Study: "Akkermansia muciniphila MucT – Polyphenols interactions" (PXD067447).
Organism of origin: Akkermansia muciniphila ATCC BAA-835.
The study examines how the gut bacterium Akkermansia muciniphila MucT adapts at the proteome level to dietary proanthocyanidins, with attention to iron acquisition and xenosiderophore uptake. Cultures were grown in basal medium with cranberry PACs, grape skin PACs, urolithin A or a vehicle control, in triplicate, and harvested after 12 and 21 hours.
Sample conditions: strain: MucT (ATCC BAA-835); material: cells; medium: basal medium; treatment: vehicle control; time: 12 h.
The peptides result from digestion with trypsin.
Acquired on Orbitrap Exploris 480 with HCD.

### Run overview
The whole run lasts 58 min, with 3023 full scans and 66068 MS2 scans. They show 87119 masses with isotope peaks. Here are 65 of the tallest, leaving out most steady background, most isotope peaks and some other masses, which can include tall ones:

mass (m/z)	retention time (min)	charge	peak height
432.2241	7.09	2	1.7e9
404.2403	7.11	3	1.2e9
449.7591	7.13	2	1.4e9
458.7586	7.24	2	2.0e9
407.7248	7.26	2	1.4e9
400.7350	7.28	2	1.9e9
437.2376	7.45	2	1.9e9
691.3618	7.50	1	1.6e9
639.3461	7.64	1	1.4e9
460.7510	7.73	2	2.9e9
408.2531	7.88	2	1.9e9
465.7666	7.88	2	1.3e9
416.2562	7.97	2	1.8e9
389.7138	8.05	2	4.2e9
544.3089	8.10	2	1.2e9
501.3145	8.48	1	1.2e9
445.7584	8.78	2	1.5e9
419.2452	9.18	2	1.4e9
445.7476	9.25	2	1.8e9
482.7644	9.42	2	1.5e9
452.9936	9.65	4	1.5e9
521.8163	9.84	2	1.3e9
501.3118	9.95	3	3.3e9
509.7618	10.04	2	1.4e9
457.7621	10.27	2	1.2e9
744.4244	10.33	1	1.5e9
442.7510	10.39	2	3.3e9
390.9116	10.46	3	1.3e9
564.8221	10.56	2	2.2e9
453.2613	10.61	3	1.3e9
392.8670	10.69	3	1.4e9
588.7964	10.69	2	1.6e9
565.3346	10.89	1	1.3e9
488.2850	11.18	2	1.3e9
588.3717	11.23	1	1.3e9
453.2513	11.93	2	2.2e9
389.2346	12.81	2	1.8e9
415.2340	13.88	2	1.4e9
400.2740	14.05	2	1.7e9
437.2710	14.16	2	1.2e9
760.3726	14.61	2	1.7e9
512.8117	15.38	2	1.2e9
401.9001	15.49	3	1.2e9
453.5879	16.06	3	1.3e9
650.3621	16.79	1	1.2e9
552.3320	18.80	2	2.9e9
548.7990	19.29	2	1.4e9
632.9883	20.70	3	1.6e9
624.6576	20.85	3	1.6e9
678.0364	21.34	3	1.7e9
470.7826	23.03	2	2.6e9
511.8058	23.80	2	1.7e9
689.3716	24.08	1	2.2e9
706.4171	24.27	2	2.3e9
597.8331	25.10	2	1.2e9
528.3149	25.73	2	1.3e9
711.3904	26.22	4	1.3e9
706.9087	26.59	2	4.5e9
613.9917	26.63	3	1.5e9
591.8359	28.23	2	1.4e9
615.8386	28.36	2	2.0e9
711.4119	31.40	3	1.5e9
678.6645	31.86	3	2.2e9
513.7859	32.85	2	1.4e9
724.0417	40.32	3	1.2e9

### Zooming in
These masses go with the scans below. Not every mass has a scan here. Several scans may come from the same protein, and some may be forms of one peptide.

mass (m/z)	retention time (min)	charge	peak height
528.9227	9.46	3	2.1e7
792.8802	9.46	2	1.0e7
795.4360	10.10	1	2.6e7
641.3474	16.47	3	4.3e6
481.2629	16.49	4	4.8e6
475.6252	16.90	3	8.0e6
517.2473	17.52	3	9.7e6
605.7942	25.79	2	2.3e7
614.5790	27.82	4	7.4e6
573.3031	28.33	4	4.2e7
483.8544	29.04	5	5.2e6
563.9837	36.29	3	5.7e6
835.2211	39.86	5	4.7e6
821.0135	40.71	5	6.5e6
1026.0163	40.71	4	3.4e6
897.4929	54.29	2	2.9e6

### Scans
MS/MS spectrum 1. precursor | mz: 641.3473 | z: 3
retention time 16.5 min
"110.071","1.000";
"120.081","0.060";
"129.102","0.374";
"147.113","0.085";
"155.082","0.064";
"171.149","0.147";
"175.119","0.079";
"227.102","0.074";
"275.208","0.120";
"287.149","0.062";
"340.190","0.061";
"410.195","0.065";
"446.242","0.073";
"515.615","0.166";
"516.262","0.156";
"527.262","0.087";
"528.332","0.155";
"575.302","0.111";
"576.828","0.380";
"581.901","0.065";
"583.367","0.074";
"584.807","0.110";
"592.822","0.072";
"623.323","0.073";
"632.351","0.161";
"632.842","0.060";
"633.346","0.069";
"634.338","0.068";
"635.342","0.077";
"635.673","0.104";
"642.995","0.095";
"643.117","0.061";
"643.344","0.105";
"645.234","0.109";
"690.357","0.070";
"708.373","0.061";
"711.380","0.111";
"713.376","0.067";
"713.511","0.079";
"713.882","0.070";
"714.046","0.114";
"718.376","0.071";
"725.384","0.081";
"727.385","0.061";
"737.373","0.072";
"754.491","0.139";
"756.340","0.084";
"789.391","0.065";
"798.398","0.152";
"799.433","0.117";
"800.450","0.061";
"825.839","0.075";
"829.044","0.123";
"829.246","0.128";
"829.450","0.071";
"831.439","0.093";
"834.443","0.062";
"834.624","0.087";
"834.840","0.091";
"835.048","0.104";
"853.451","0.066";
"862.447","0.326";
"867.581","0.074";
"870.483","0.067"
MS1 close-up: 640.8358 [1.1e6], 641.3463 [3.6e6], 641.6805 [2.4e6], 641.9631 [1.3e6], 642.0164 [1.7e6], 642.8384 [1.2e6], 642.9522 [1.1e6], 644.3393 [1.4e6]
Peaks accounted for: 147.113 y1; 275.208 y2; 632.351 y5; 632.842 y10^2; 690.357 y11^2; 798.398 y13^2; 862.447 y14^2; 575.302 y14^3; 129.102 y1-H2O; 789.391 y13-H2O^2; 853.451 y14-H2O^2; 171.149 a2; 635.342 precursor-H2O^3; 635.673 precursor-NH3^3; 120.081 immonium F; 633.346 y10^2+i
Possible sequences:
#1 VVKTDDRFTEVEIDKK [90%]

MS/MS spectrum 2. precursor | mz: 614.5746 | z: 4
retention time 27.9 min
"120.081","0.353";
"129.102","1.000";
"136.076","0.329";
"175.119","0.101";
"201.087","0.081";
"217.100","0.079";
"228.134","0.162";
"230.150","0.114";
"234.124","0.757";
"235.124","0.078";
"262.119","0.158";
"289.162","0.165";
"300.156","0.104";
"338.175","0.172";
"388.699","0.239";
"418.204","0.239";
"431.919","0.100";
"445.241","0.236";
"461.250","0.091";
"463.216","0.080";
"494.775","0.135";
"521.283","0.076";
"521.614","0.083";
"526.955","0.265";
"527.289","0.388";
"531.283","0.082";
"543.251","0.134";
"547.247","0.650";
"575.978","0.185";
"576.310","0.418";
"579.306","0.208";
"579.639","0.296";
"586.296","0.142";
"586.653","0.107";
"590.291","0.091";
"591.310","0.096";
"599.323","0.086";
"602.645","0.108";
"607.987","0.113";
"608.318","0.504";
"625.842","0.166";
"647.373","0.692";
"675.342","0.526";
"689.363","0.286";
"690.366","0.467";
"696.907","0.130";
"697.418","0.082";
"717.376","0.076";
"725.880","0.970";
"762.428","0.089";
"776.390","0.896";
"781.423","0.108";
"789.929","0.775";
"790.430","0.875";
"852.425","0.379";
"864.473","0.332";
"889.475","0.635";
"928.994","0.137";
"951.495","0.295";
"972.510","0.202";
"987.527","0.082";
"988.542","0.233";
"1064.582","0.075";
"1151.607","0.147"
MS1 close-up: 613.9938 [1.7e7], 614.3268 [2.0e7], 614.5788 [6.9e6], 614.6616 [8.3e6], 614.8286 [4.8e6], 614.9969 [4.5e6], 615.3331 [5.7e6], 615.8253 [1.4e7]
Peaks accounted for: 175.119 y1; 647.373 y12^2; 431.919 y12^3; 696.907 y13^2; 762.428 y14^2; 864.473 y16^2; 928.994 y17^2; 972.510 y18^2; 228.134 b3; 120.081 immonium F
Possible sequences:
#1 GAVVNASEFGMVPGVRKDQGPALR [90%]
Probable second peptide in the scan: NFKAEVYVLTKEEGGR (3+), giving 262.119 b2; 289.162 y3; 418.204 y4; 461.250 b4; 547.247 y5; 590.291 b5; 675.342 y6; 689.363 b6; 776.390 y7; 852.425 b7; 889.475 y8; 951.495 b8; 988.542 y9; 1064.582 b9; 1151.607 y10

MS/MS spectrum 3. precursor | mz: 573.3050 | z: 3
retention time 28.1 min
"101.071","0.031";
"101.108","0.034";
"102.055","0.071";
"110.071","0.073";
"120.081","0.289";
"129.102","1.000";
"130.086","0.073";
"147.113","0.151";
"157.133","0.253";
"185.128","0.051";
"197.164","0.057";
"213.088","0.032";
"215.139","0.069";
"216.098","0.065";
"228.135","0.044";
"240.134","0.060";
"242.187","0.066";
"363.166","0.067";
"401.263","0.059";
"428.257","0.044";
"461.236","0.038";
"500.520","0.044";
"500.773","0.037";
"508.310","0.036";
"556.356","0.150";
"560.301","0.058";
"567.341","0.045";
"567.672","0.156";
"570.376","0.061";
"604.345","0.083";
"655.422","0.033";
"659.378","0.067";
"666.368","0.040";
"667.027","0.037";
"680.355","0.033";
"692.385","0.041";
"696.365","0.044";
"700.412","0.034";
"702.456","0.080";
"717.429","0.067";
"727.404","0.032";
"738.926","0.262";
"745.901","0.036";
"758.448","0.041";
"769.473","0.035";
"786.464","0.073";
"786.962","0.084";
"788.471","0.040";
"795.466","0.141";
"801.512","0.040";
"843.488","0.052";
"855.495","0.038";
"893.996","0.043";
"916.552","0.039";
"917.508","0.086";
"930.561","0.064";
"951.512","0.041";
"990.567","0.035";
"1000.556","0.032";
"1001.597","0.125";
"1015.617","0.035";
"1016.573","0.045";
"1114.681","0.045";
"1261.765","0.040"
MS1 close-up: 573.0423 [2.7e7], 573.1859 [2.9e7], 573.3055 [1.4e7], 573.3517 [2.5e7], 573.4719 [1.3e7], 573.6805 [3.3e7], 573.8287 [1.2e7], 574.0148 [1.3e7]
Peaks accounted for: 147.113 y1; 556.356 y5; 655.422 y6; 786.464 y7; 843.488 y8; 990.567 y9; 560.301 y10^2; 696.365 y13^2; 745.901 y14^2; 228.135 b3; 129.102 y1-H2O; 130.086 y1-NH3; 101.071 a2; 101.108 immonium K; 102.055 immonium E; 120.081 immonium F
Possible sequences:
#1 GAVVNASEFGMVPGVRK [99%]
Probable second peptide in the scan: KISQFIAEVKGELKK (3+), giving 242.187 b2; 604.345 b5; 702.456 y6; 717.429 b6; 788.471 b7; 917.508 b8; 930.561 y8; 1001.597 y9; 1016.573 b9; 1114.681 y10

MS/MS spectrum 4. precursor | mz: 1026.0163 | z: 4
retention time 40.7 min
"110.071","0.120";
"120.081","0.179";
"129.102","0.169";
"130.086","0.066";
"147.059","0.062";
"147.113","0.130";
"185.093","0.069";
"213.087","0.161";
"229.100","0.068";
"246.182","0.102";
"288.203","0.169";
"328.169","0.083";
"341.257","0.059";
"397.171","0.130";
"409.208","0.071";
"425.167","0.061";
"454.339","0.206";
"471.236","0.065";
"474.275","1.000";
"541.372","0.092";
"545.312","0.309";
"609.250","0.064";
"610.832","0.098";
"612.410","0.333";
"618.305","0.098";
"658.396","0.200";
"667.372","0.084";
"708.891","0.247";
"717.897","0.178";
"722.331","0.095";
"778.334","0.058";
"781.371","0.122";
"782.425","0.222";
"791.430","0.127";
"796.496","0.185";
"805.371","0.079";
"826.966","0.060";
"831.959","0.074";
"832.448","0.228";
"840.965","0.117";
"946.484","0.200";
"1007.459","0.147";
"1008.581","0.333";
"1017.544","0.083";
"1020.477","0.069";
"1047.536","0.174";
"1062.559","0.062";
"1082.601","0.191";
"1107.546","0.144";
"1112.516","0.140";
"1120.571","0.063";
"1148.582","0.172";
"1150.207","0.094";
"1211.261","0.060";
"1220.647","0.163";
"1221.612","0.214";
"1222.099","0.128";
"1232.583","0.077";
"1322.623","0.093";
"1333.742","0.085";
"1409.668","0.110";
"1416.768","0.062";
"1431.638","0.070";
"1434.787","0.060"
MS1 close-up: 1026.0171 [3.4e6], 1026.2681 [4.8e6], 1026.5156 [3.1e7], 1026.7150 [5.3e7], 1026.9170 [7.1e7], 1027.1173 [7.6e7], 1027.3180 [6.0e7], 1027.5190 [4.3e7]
Peaks accounted for: 288.203 y2; 474.275 y4; 1082.601 y10; 1062.559 y19^2; 1107.546 y30^3; 471.236 b4; 618.305 b5; 781.371 b6; 1007.459 b8; 667.372 y6-NH3; 826.966 y15-H2O^2; 110.071 immonium H; 120.081 immonium F
Possible sequences:
#1 GIYHFYPEGALNMSFHISNHDQPLIHPVCVPLADLR [60%]

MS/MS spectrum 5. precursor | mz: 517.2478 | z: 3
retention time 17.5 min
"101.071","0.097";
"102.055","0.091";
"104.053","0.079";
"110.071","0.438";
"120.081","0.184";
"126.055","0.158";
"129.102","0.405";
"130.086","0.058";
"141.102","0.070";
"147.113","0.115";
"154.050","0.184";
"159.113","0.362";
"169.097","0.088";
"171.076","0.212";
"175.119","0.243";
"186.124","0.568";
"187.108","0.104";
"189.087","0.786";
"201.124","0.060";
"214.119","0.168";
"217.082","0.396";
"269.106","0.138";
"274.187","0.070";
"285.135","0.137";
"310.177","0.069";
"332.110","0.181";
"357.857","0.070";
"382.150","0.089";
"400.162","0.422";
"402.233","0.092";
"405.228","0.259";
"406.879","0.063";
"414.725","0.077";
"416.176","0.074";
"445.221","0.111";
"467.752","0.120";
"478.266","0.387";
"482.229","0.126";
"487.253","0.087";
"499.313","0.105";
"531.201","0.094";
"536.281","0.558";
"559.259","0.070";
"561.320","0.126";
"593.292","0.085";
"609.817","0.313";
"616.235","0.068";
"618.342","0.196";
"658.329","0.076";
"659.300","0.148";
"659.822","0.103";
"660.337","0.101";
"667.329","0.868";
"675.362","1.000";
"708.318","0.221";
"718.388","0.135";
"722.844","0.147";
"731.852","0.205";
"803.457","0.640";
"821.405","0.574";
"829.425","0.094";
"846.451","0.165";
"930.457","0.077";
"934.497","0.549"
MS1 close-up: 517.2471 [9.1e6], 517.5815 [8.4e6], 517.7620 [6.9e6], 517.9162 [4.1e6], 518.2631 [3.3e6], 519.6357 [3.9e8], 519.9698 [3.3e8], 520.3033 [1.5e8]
Peaks accounted for: 175.119 y1; 274.187 y2; 405.228 y3; 561.320 y5; 618.342 y6; 675.362 y7; 803.457 y8; 402.233 y8^2; 934.497 y9; 467.752 y9^2; 536.281 y10^2; 609.817 y11^2; 406.879 y11^3; 667.329 y12^2; 445.221 y12^3; 731.852 y13^2; 217.082 b2; 332.110 b3; 616.235 b5; 658.329 y7-NH3; 722.844 y13-H2O^2; 189.087 a2; 186.124 internal-KG; 214.119 internal-GGV; 269.106 internal-HM; 285.135 internal-FH; 400.162 internal-DFH; 416.176 internal-FHM; 531.201 internal-DFHM; 102.055 immonium E; 104.053 immonium M; 110.071 immonium H; 120.081 immonium F
Possible sequences:
#1 SEDFHMKGGGVMVR [99%]

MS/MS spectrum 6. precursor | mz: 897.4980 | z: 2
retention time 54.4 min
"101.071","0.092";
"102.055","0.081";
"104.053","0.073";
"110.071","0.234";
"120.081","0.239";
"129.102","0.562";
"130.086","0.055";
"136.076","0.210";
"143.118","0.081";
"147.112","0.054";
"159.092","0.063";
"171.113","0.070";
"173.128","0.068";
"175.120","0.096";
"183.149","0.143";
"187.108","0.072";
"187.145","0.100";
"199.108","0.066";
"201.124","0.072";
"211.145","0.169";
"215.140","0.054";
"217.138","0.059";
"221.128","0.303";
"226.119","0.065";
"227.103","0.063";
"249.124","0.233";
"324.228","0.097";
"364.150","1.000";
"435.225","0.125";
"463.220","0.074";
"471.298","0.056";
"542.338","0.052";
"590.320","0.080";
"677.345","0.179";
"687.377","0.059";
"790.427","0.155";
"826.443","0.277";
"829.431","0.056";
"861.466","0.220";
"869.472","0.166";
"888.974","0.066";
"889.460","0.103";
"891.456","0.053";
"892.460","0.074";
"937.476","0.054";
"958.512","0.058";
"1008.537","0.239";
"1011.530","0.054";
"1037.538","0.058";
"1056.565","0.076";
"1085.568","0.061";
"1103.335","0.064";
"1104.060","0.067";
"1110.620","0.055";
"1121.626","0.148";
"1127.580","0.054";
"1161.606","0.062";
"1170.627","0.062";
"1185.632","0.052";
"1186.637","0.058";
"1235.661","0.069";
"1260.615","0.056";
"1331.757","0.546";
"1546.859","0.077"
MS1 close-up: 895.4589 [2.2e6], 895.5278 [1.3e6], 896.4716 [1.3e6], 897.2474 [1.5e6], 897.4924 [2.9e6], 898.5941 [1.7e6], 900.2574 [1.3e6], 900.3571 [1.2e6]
Peaks accounted for: 147.112 y1; 590.320 y5; 677.345 y6; 790.427 y7; 861.466 y8; 1008.537 y9; 1121.626 y10; 1331.757 y12; 249.124 b2; 364.150 b3; 463.220 b4; 129.102 y1-H2O; 130.086 y1-NH3; 1186.637 b11-H2O; 221.128 a2; 435.225 a4; 888.974 precursor-NH3^2; 173.128 internal-IS-CO; 183.149 internal-PL-CO; 201.124 internal-IS; 211.145 internal-PL; 324.228 internal-PLL; 471.298 internal-PLLF; 542.338 internal-PLLFA; 120.081 immonium F
Possible sequences:
#1 TFDVPLLFAISTDNLK [90%]

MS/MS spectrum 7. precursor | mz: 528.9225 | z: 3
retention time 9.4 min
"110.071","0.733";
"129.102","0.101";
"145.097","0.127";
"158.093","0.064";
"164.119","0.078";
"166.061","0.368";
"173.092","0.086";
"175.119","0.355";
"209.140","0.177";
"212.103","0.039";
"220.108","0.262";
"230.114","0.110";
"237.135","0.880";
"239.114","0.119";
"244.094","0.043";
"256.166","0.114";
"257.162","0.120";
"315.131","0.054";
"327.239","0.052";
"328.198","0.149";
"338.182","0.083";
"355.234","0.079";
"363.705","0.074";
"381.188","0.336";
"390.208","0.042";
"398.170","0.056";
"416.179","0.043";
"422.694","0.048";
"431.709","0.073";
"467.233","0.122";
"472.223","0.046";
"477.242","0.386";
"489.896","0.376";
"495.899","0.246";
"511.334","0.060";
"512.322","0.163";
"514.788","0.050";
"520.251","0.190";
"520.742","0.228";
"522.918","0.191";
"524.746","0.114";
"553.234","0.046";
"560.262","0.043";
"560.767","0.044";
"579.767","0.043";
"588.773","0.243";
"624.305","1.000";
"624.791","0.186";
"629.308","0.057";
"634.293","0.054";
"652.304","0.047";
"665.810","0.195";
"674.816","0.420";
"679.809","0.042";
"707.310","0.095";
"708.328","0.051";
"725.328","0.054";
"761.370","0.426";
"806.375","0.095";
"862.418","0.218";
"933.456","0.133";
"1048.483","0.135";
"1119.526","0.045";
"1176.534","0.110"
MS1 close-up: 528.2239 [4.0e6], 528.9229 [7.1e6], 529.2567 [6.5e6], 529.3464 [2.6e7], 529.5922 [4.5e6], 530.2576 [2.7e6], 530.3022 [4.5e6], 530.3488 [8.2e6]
Peaks accounted for: 175.119 y1; 390.208 y3; 477.242 y4; 624.305 y5; 761.370 y6; 381.188 y6^2; 862.418 y7; 431.709 y7^2; 933.456 y8; 467.233 y8^2; 1048.483 y9; 524.746 y9^2; 1119.526 y10; 560.262 y10^2; 1176.534 y11; 588.773 y11^2; 674.816 y13^2; 495.899 y14^3; 237.135 b2; 338.182 b3; 652.304 b7; 158.093 y1-NH3; 579.767 y11-H2O^2; 665.810 y13-H2O^2; 634.293 b7-H2O; 806.375 b9-H2O; 472.223 b10-H2O^2; 209.140 a2; 522.918 precursor-H2O^3; 145.097 internal-TA-CO; 173.092 internal-TA; 212.103 internal-TAG-H2O; 230.114 internal-TAG; 239.114 internal-HT; 244.094 internal-GAD; 315.131 internal-AGAD; 110.071 immonium H; 560.767 y10^2+i
Possible sequences:
#1 VHTAGADATHFSNTR [99%]

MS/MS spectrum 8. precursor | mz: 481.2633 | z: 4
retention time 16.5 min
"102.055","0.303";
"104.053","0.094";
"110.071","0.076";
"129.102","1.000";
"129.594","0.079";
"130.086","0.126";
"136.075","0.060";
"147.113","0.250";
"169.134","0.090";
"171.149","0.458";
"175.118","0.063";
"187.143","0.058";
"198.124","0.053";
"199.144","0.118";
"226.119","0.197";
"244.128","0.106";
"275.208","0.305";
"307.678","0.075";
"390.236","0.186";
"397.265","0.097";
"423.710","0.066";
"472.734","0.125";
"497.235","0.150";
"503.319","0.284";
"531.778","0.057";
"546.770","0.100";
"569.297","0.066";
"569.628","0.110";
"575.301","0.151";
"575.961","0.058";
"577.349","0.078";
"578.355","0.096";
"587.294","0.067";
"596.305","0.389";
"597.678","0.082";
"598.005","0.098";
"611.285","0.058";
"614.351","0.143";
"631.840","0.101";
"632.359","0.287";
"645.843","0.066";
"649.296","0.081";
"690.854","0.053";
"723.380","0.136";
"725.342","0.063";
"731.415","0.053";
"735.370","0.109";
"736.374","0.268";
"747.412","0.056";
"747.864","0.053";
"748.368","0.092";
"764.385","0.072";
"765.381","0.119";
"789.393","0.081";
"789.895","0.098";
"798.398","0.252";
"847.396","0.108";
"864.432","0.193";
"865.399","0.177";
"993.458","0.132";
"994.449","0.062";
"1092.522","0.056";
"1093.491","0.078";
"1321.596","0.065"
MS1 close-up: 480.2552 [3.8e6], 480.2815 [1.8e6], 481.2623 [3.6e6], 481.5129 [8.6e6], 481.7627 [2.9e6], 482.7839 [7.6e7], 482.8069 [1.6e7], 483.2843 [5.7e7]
Same neutral mass as scan 1, in a different charge state and at about the same time. Shared peaks include scan 1's y1, y2, y5, y13^2 and y14^3.
Peaks accounted for: 147.113 y1; 275.208 y2; 390.236 y3; 503.319 y4; 632.359 y5; 798.398 y13^2; 575.301 y14^3; 199.144 b2; 531.778 b9^2; 596.305 b10^2; 645.843 b11^2; 129.102 y1-H2O; 130.086 y1-NH3; 129.594 y2-NH3^2; 614.351 y5-H2O; 307.678 y5-H2O^2; 789.393 y13-H2O^2; 789.895 y13-NH3^2; 587.294 b10-H2O^2; 171.149 a2; 102.055 immonium E
Possible sequences:
#1 VVKTDDRFTEVEIDKK [99%]

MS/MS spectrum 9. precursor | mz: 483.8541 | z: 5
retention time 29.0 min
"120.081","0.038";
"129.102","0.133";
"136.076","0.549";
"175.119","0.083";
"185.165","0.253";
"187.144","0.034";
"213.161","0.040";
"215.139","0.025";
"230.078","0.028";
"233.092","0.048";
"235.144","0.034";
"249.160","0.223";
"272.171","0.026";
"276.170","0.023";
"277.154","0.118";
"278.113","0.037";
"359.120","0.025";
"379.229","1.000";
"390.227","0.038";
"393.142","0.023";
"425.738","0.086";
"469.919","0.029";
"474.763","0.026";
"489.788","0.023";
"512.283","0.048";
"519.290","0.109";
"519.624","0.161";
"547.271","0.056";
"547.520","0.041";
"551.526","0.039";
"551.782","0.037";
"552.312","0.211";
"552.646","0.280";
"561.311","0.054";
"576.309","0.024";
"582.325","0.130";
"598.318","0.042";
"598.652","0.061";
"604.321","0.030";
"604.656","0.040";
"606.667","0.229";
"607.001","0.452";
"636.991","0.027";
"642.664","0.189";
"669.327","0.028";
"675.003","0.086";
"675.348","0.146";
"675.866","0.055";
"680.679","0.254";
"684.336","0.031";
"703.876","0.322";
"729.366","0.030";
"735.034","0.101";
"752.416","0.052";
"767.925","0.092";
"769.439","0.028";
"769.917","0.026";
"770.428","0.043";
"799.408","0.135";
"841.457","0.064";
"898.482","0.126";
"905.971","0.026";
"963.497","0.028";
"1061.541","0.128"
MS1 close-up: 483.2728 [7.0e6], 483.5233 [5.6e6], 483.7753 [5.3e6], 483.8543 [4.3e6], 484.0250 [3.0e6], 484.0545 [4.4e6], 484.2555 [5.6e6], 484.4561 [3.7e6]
Peaks accounted for: 175.119 y1; 425.738 y6^2; 489.788 y7^2; 582.325 y9^2; 703.876 y11^2; 767.925 y12^2; 512.283 y12^3; 841.457 y13^2; 561.311 y13^3; 905.971 y14^2; 604.321 y14^3; 963.497 y15^2; 642.664 y15^3; 680.679 y16^3; 735.034 y17^3; 213.161 b2; 185.165 a2; 359.120 internal-NDE; 393.142 internal-YND; 120.081 immonium F; 136.076 immonium Y; 604.656 y14^3+i
Possible sequences:
#1 VIYNDEFKGWGQKPFQFRR [99%]

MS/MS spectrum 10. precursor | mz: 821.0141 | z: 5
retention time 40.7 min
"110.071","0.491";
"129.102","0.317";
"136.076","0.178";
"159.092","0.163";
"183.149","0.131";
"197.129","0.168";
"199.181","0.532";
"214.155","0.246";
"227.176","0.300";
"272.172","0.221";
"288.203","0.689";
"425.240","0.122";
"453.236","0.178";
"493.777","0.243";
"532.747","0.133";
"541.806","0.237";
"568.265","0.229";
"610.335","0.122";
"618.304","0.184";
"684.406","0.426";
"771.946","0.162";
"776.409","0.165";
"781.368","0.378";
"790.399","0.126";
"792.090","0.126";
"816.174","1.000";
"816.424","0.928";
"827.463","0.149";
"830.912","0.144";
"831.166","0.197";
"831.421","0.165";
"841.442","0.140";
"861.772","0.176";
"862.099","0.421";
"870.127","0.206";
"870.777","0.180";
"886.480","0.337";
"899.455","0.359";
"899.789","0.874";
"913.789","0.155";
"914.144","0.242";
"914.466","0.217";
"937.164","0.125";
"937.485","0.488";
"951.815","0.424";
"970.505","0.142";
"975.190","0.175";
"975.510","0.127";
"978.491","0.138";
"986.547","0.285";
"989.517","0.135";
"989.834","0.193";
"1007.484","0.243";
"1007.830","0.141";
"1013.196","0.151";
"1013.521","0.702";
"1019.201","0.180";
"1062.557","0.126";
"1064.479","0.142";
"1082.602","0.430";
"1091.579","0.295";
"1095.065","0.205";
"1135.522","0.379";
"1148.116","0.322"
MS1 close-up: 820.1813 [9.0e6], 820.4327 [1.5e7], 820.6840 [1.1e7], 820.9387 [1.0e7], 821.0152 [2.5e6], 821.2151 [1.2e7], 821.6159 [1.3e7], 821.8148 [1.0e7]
Peaks accounted for: 288.203 y2; 684.406 y6; 886.480 y8; 1082.602 y10; 541.806 y10^2; 610.335 y11^2; 771.946 y14^2; 1062.557 y19^2; 792.090 y21^3; 870.127 y23^3; 951.815 y25^3; 989.517 y26^3; 1013.196 y27^3; 618.304 b5; 781.368 b6; 1064.479 b9; 532.747 b9^2; 1135.522 b10; 568.265 b10^2; 827.463 y15-NH3^2; 110.071 immonium H; 136.076 immonium Y
Possible sequences:
#1 GIYHFYPEGALNMSFHISNHDQPLIHPVCVPLADLR [90%]

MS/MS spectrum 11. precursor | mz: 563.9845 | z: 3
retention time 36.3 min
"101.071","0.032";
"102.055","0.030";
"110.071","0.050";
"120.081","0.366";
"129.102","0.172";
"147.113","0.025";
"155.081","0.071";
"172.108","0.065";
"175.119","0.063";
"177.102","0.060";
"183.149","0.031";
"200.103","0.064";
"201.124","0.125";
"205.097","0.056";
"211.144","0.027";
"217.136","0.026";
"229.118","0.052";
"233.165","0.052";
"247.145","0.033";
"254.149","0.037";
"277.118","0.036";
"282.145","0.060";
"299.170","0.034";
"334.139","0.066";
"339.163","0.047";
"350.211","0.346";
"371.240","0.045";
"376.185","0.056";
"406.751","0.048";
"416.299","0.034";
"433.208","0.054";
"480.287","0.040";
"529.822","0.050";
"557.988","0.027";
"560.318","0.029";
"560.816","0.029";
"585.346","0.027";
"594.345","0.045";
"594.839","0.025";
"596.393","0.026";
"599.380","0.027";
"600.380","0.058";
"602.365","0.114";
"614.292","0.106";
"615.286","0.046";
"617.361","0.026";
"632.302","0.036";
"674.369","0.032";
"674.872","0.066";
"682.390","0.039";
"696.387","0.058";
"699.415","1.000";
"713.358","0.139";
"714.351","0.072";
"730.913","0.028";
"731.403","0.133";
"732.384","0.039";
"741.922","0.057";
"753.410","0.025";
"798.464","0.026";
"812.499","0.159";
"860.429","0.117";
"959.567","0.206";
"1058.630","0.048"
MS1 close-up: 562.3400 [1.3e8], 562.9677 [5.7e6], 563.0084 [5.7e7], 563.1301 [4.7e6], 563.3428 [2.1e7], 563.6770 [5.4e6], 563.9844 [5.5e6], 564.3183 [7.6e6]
Peaks accounted for: 175.119 y1; 416.299 y3; 602.365 y5; 699.415 y6; 350.211 y6^2; 812.499 y7; 406.751 y7^2; 959.567 y8; 480.287 y8^2; 1058.630 y9; 529.822 y9^2; 594.345 y10^2; 696.387 y12^2; 200.103 b2; 299.170 b3; 632.302 b6; 682.390 y6-NH3; 282.145 b3-NH3; 339.163 b4-NH3; 614.292 b6-H2O; 713.358 b7-H2O; 714.351 b7-NH3; 860.429 b8-H2O; 101.071 a1; 172.108 a2; 155.081 internal-PG; 177.102 internal-GF-CO; 183.149 internal-LP-CO; 201.124 internal-EV-CO; 205.097 internal-GF; 211.144 internal-LP; 229.118 internal-EV; 247.145 internal-VF; 277.118 internal-FE; 334.139 internal-GFE; 376.185 internal-FEV; 433.208 internal-VGFE; 102.055 immonium E; 120.081 immonium F
Possible sequences:
#1 QAVGFEVFLPGEKIR [99%]

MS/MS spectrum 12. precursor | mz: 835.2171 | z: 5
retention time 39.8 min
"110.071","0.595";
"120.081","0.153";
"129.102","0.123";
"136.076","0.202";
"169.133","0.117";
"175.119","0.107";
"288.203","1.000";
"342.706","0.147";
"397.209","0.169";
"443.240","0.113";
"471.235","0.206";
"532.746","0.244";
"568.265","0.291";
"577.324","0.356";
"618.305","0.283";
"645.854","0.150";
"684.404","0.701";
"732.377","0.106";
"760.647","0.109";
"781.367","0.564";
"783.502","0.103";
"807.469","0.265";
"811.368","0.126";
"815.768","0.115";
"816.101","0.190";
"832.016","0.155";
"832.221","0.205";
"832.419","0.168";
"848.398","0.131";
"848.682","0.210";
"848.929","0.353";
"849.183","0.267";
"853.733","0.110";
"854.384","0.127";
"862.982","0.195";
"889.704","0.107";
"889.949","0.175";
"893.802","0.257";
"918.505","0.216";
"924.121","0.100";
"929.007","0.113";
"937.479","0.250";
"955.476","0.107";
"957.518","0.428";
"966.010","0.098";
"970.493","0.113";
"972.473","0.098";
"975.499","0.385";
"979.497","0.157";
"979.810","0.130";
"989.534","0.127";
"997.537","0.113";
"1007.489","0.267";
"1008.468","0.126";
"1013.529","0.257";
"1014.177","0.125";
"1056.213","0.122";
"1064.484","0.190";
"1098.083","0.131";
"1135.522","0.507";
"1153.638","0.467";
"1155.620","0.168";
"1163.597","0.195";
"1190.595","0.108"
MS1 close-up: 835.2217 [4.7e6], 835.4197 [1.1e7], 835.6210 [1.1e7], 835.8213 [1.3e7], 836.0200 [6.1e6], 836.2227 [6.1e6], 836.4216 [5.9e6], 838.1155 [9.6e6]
Compared with scan 10, the neutral mass is about 71.01 Da heavier. The peaks in common include scan 10's b5, b6, b9, b9^2, b10, b10^2, y2 and y6. Moved by the same mass, divided by the ion's charge: that scan's y10 to 1153.638, y10^2 to 577.324, y11^2 to 645.854, y14^2 to 807.469, y19^2 to 1098.083.
Peaks accounted for: 175.119 y1; 288.203 y2; 684.404 y6; 342.706 y6^2; 957.518 y8; 1153.638 y10; 577.324 y10^2; 645.854 y11^2; 807.469 y14^2; 929.007 y16^2; 997.537 y17^2; 1098.083 y19^2; 815.768 y21^3; 893.802 y23^3; 937.479 y24^3; 975.499 y25^3; 471.235 b4; 618.305 b5; 781.367 b6; 1064.484 b9; 532.746 b9^2; 1135.522 b10; 568.265 b10^2; 862.982 y15-NH3^2; 443.240 a4; 397.209 internal-PLAD; 110.071 immonium H; 120.081 immonium F; 136.076 immonium Y; 816.101 y21^3+i
Possible sequences:
#1 GIYHFYPEGALNMSFHISNHDQPLIHPVC(pam)VPLADLR [75%]

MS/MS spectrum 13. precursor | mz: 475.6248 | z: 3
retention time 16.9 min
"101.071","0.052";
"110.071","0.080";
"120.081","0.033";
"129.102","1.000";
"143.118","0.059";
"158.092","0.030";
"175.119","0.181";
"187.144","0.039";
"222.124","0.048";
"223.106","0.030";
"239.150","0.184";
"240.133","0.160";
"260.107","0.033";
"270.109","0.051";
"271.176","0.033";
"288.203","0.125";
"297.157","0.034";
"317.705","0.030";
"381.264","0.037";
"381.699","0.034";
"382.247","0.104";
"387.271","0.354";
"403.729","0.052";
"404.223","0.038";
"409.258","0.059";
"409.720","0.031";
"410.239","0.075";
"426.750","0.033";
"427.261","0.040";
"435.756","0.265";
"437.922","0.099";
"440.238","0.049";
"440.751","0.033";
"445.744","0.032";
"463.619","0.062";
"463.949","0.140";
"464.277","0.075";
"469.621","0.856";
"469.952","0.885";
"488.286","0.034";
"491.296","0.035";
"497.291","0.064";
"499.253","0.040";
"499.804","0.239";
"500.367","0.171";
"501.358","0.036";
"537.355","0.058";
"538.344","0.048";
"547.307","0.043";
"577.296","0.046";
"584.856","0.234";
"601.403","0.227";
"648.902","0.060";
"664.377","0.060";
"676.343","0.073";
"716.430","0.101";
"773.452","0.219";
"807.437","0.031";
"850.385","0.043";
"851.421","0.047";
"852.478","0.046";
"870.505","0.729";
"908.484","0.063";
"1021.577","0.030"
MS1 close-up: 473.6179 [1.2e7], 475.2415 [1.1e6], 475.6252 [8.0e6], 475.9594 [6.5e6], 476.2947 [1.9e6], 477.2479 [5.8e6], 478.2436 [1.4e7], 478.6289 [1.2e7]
Peaks accounted for: 175.119 y1; 288.203 y2; 387.271 y3; 601.403 y5; 716.430 y6; 773.452 y7; 870.505 y8; 435.756 y8^2; 499.804 y9^2; 584.856 y11^2; 648.902 y12^2; 158.092 y1-NH3; 271.176 y2-NH3; 426.750 y8-H2O^2; 239.150 b2-H2O; 240.133 b2-NH3; 120.081 b2-H2O^2; 297.157 b3-NH3; 409.258 b4-H2O; 410.239 b4-NH3; 537.355 b5-H2O; 317.705 b6-H2O^2; 807.437 b8-NH3; 403.729 b8-H2O^2; 404.223 b8-NH3^2; 908.484 b9-NH3; 1021.577 b10-NH3; 101.071 a1; 469.621 precursor-H2O^3; 469.952 precursor-NH3^3; 270.109 internal-PGD
Possible sequences:
#1 QKGIKPGDTLVLR [99%]

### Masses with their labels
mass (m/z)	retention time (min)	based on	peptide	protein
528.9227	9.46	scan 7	VHTAGADATHFSNTR	glaB
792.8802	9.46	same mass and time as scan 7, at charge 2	VHTAGADATHFSNTR	glaB
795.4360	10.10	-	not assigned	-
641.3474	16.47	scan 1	VVKTDDRFTEVEIDKK	glaB
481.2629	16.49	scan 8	VVKTDDRFTEVEIDKK	glaB
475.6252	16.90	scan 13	QKGIKPGDTLVLR	glaB
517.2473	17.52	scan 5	SEDFHMKGGGVMVR	glaB
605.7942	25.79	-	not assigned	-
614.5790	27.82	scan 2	GAVVNASEFGMVPGVRKDQGPALR	glaB
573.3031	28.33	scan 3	GAVVNASEFGMVPGVRK	glaB
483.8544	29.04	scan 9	VIYNDEFKGWGQKPFQFRR	glaB
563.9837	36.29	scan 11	QAVGFEVFLPGEKIR	glaB
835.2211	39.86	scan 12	GIYHFYPEGALNMSFHISNHDQPLIHPVC(pam)VPLADLR (uncertain)	glaB, if the peptide is right
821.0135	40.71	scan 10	GIYHFYPEGALNMSFHISNHDQPLIHPVCVPLADLR	glaB
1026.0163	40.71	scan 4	GIYHFYPEGALNMSFHISNHDQPLIHPVCVPLADLR (uncertain)	glaB, if the peptide is right
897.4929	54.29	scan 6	TFDVPLLFAISTDNLK	glaB

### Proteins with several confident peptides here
- Scans 1, 2, 3, 5, 6, 7, 8, 9, 10, 11 and 13: 10 peptides of Alpha-1,3-galactosidase B (glaB, B2UNU8). These scans cover residues 216-239, 258-293, 340-355, 419-431, 468-481, 487-501, 545-559, 719-734 and 740-758 of its 794 residues. Scans 4 and 12 may belong here too.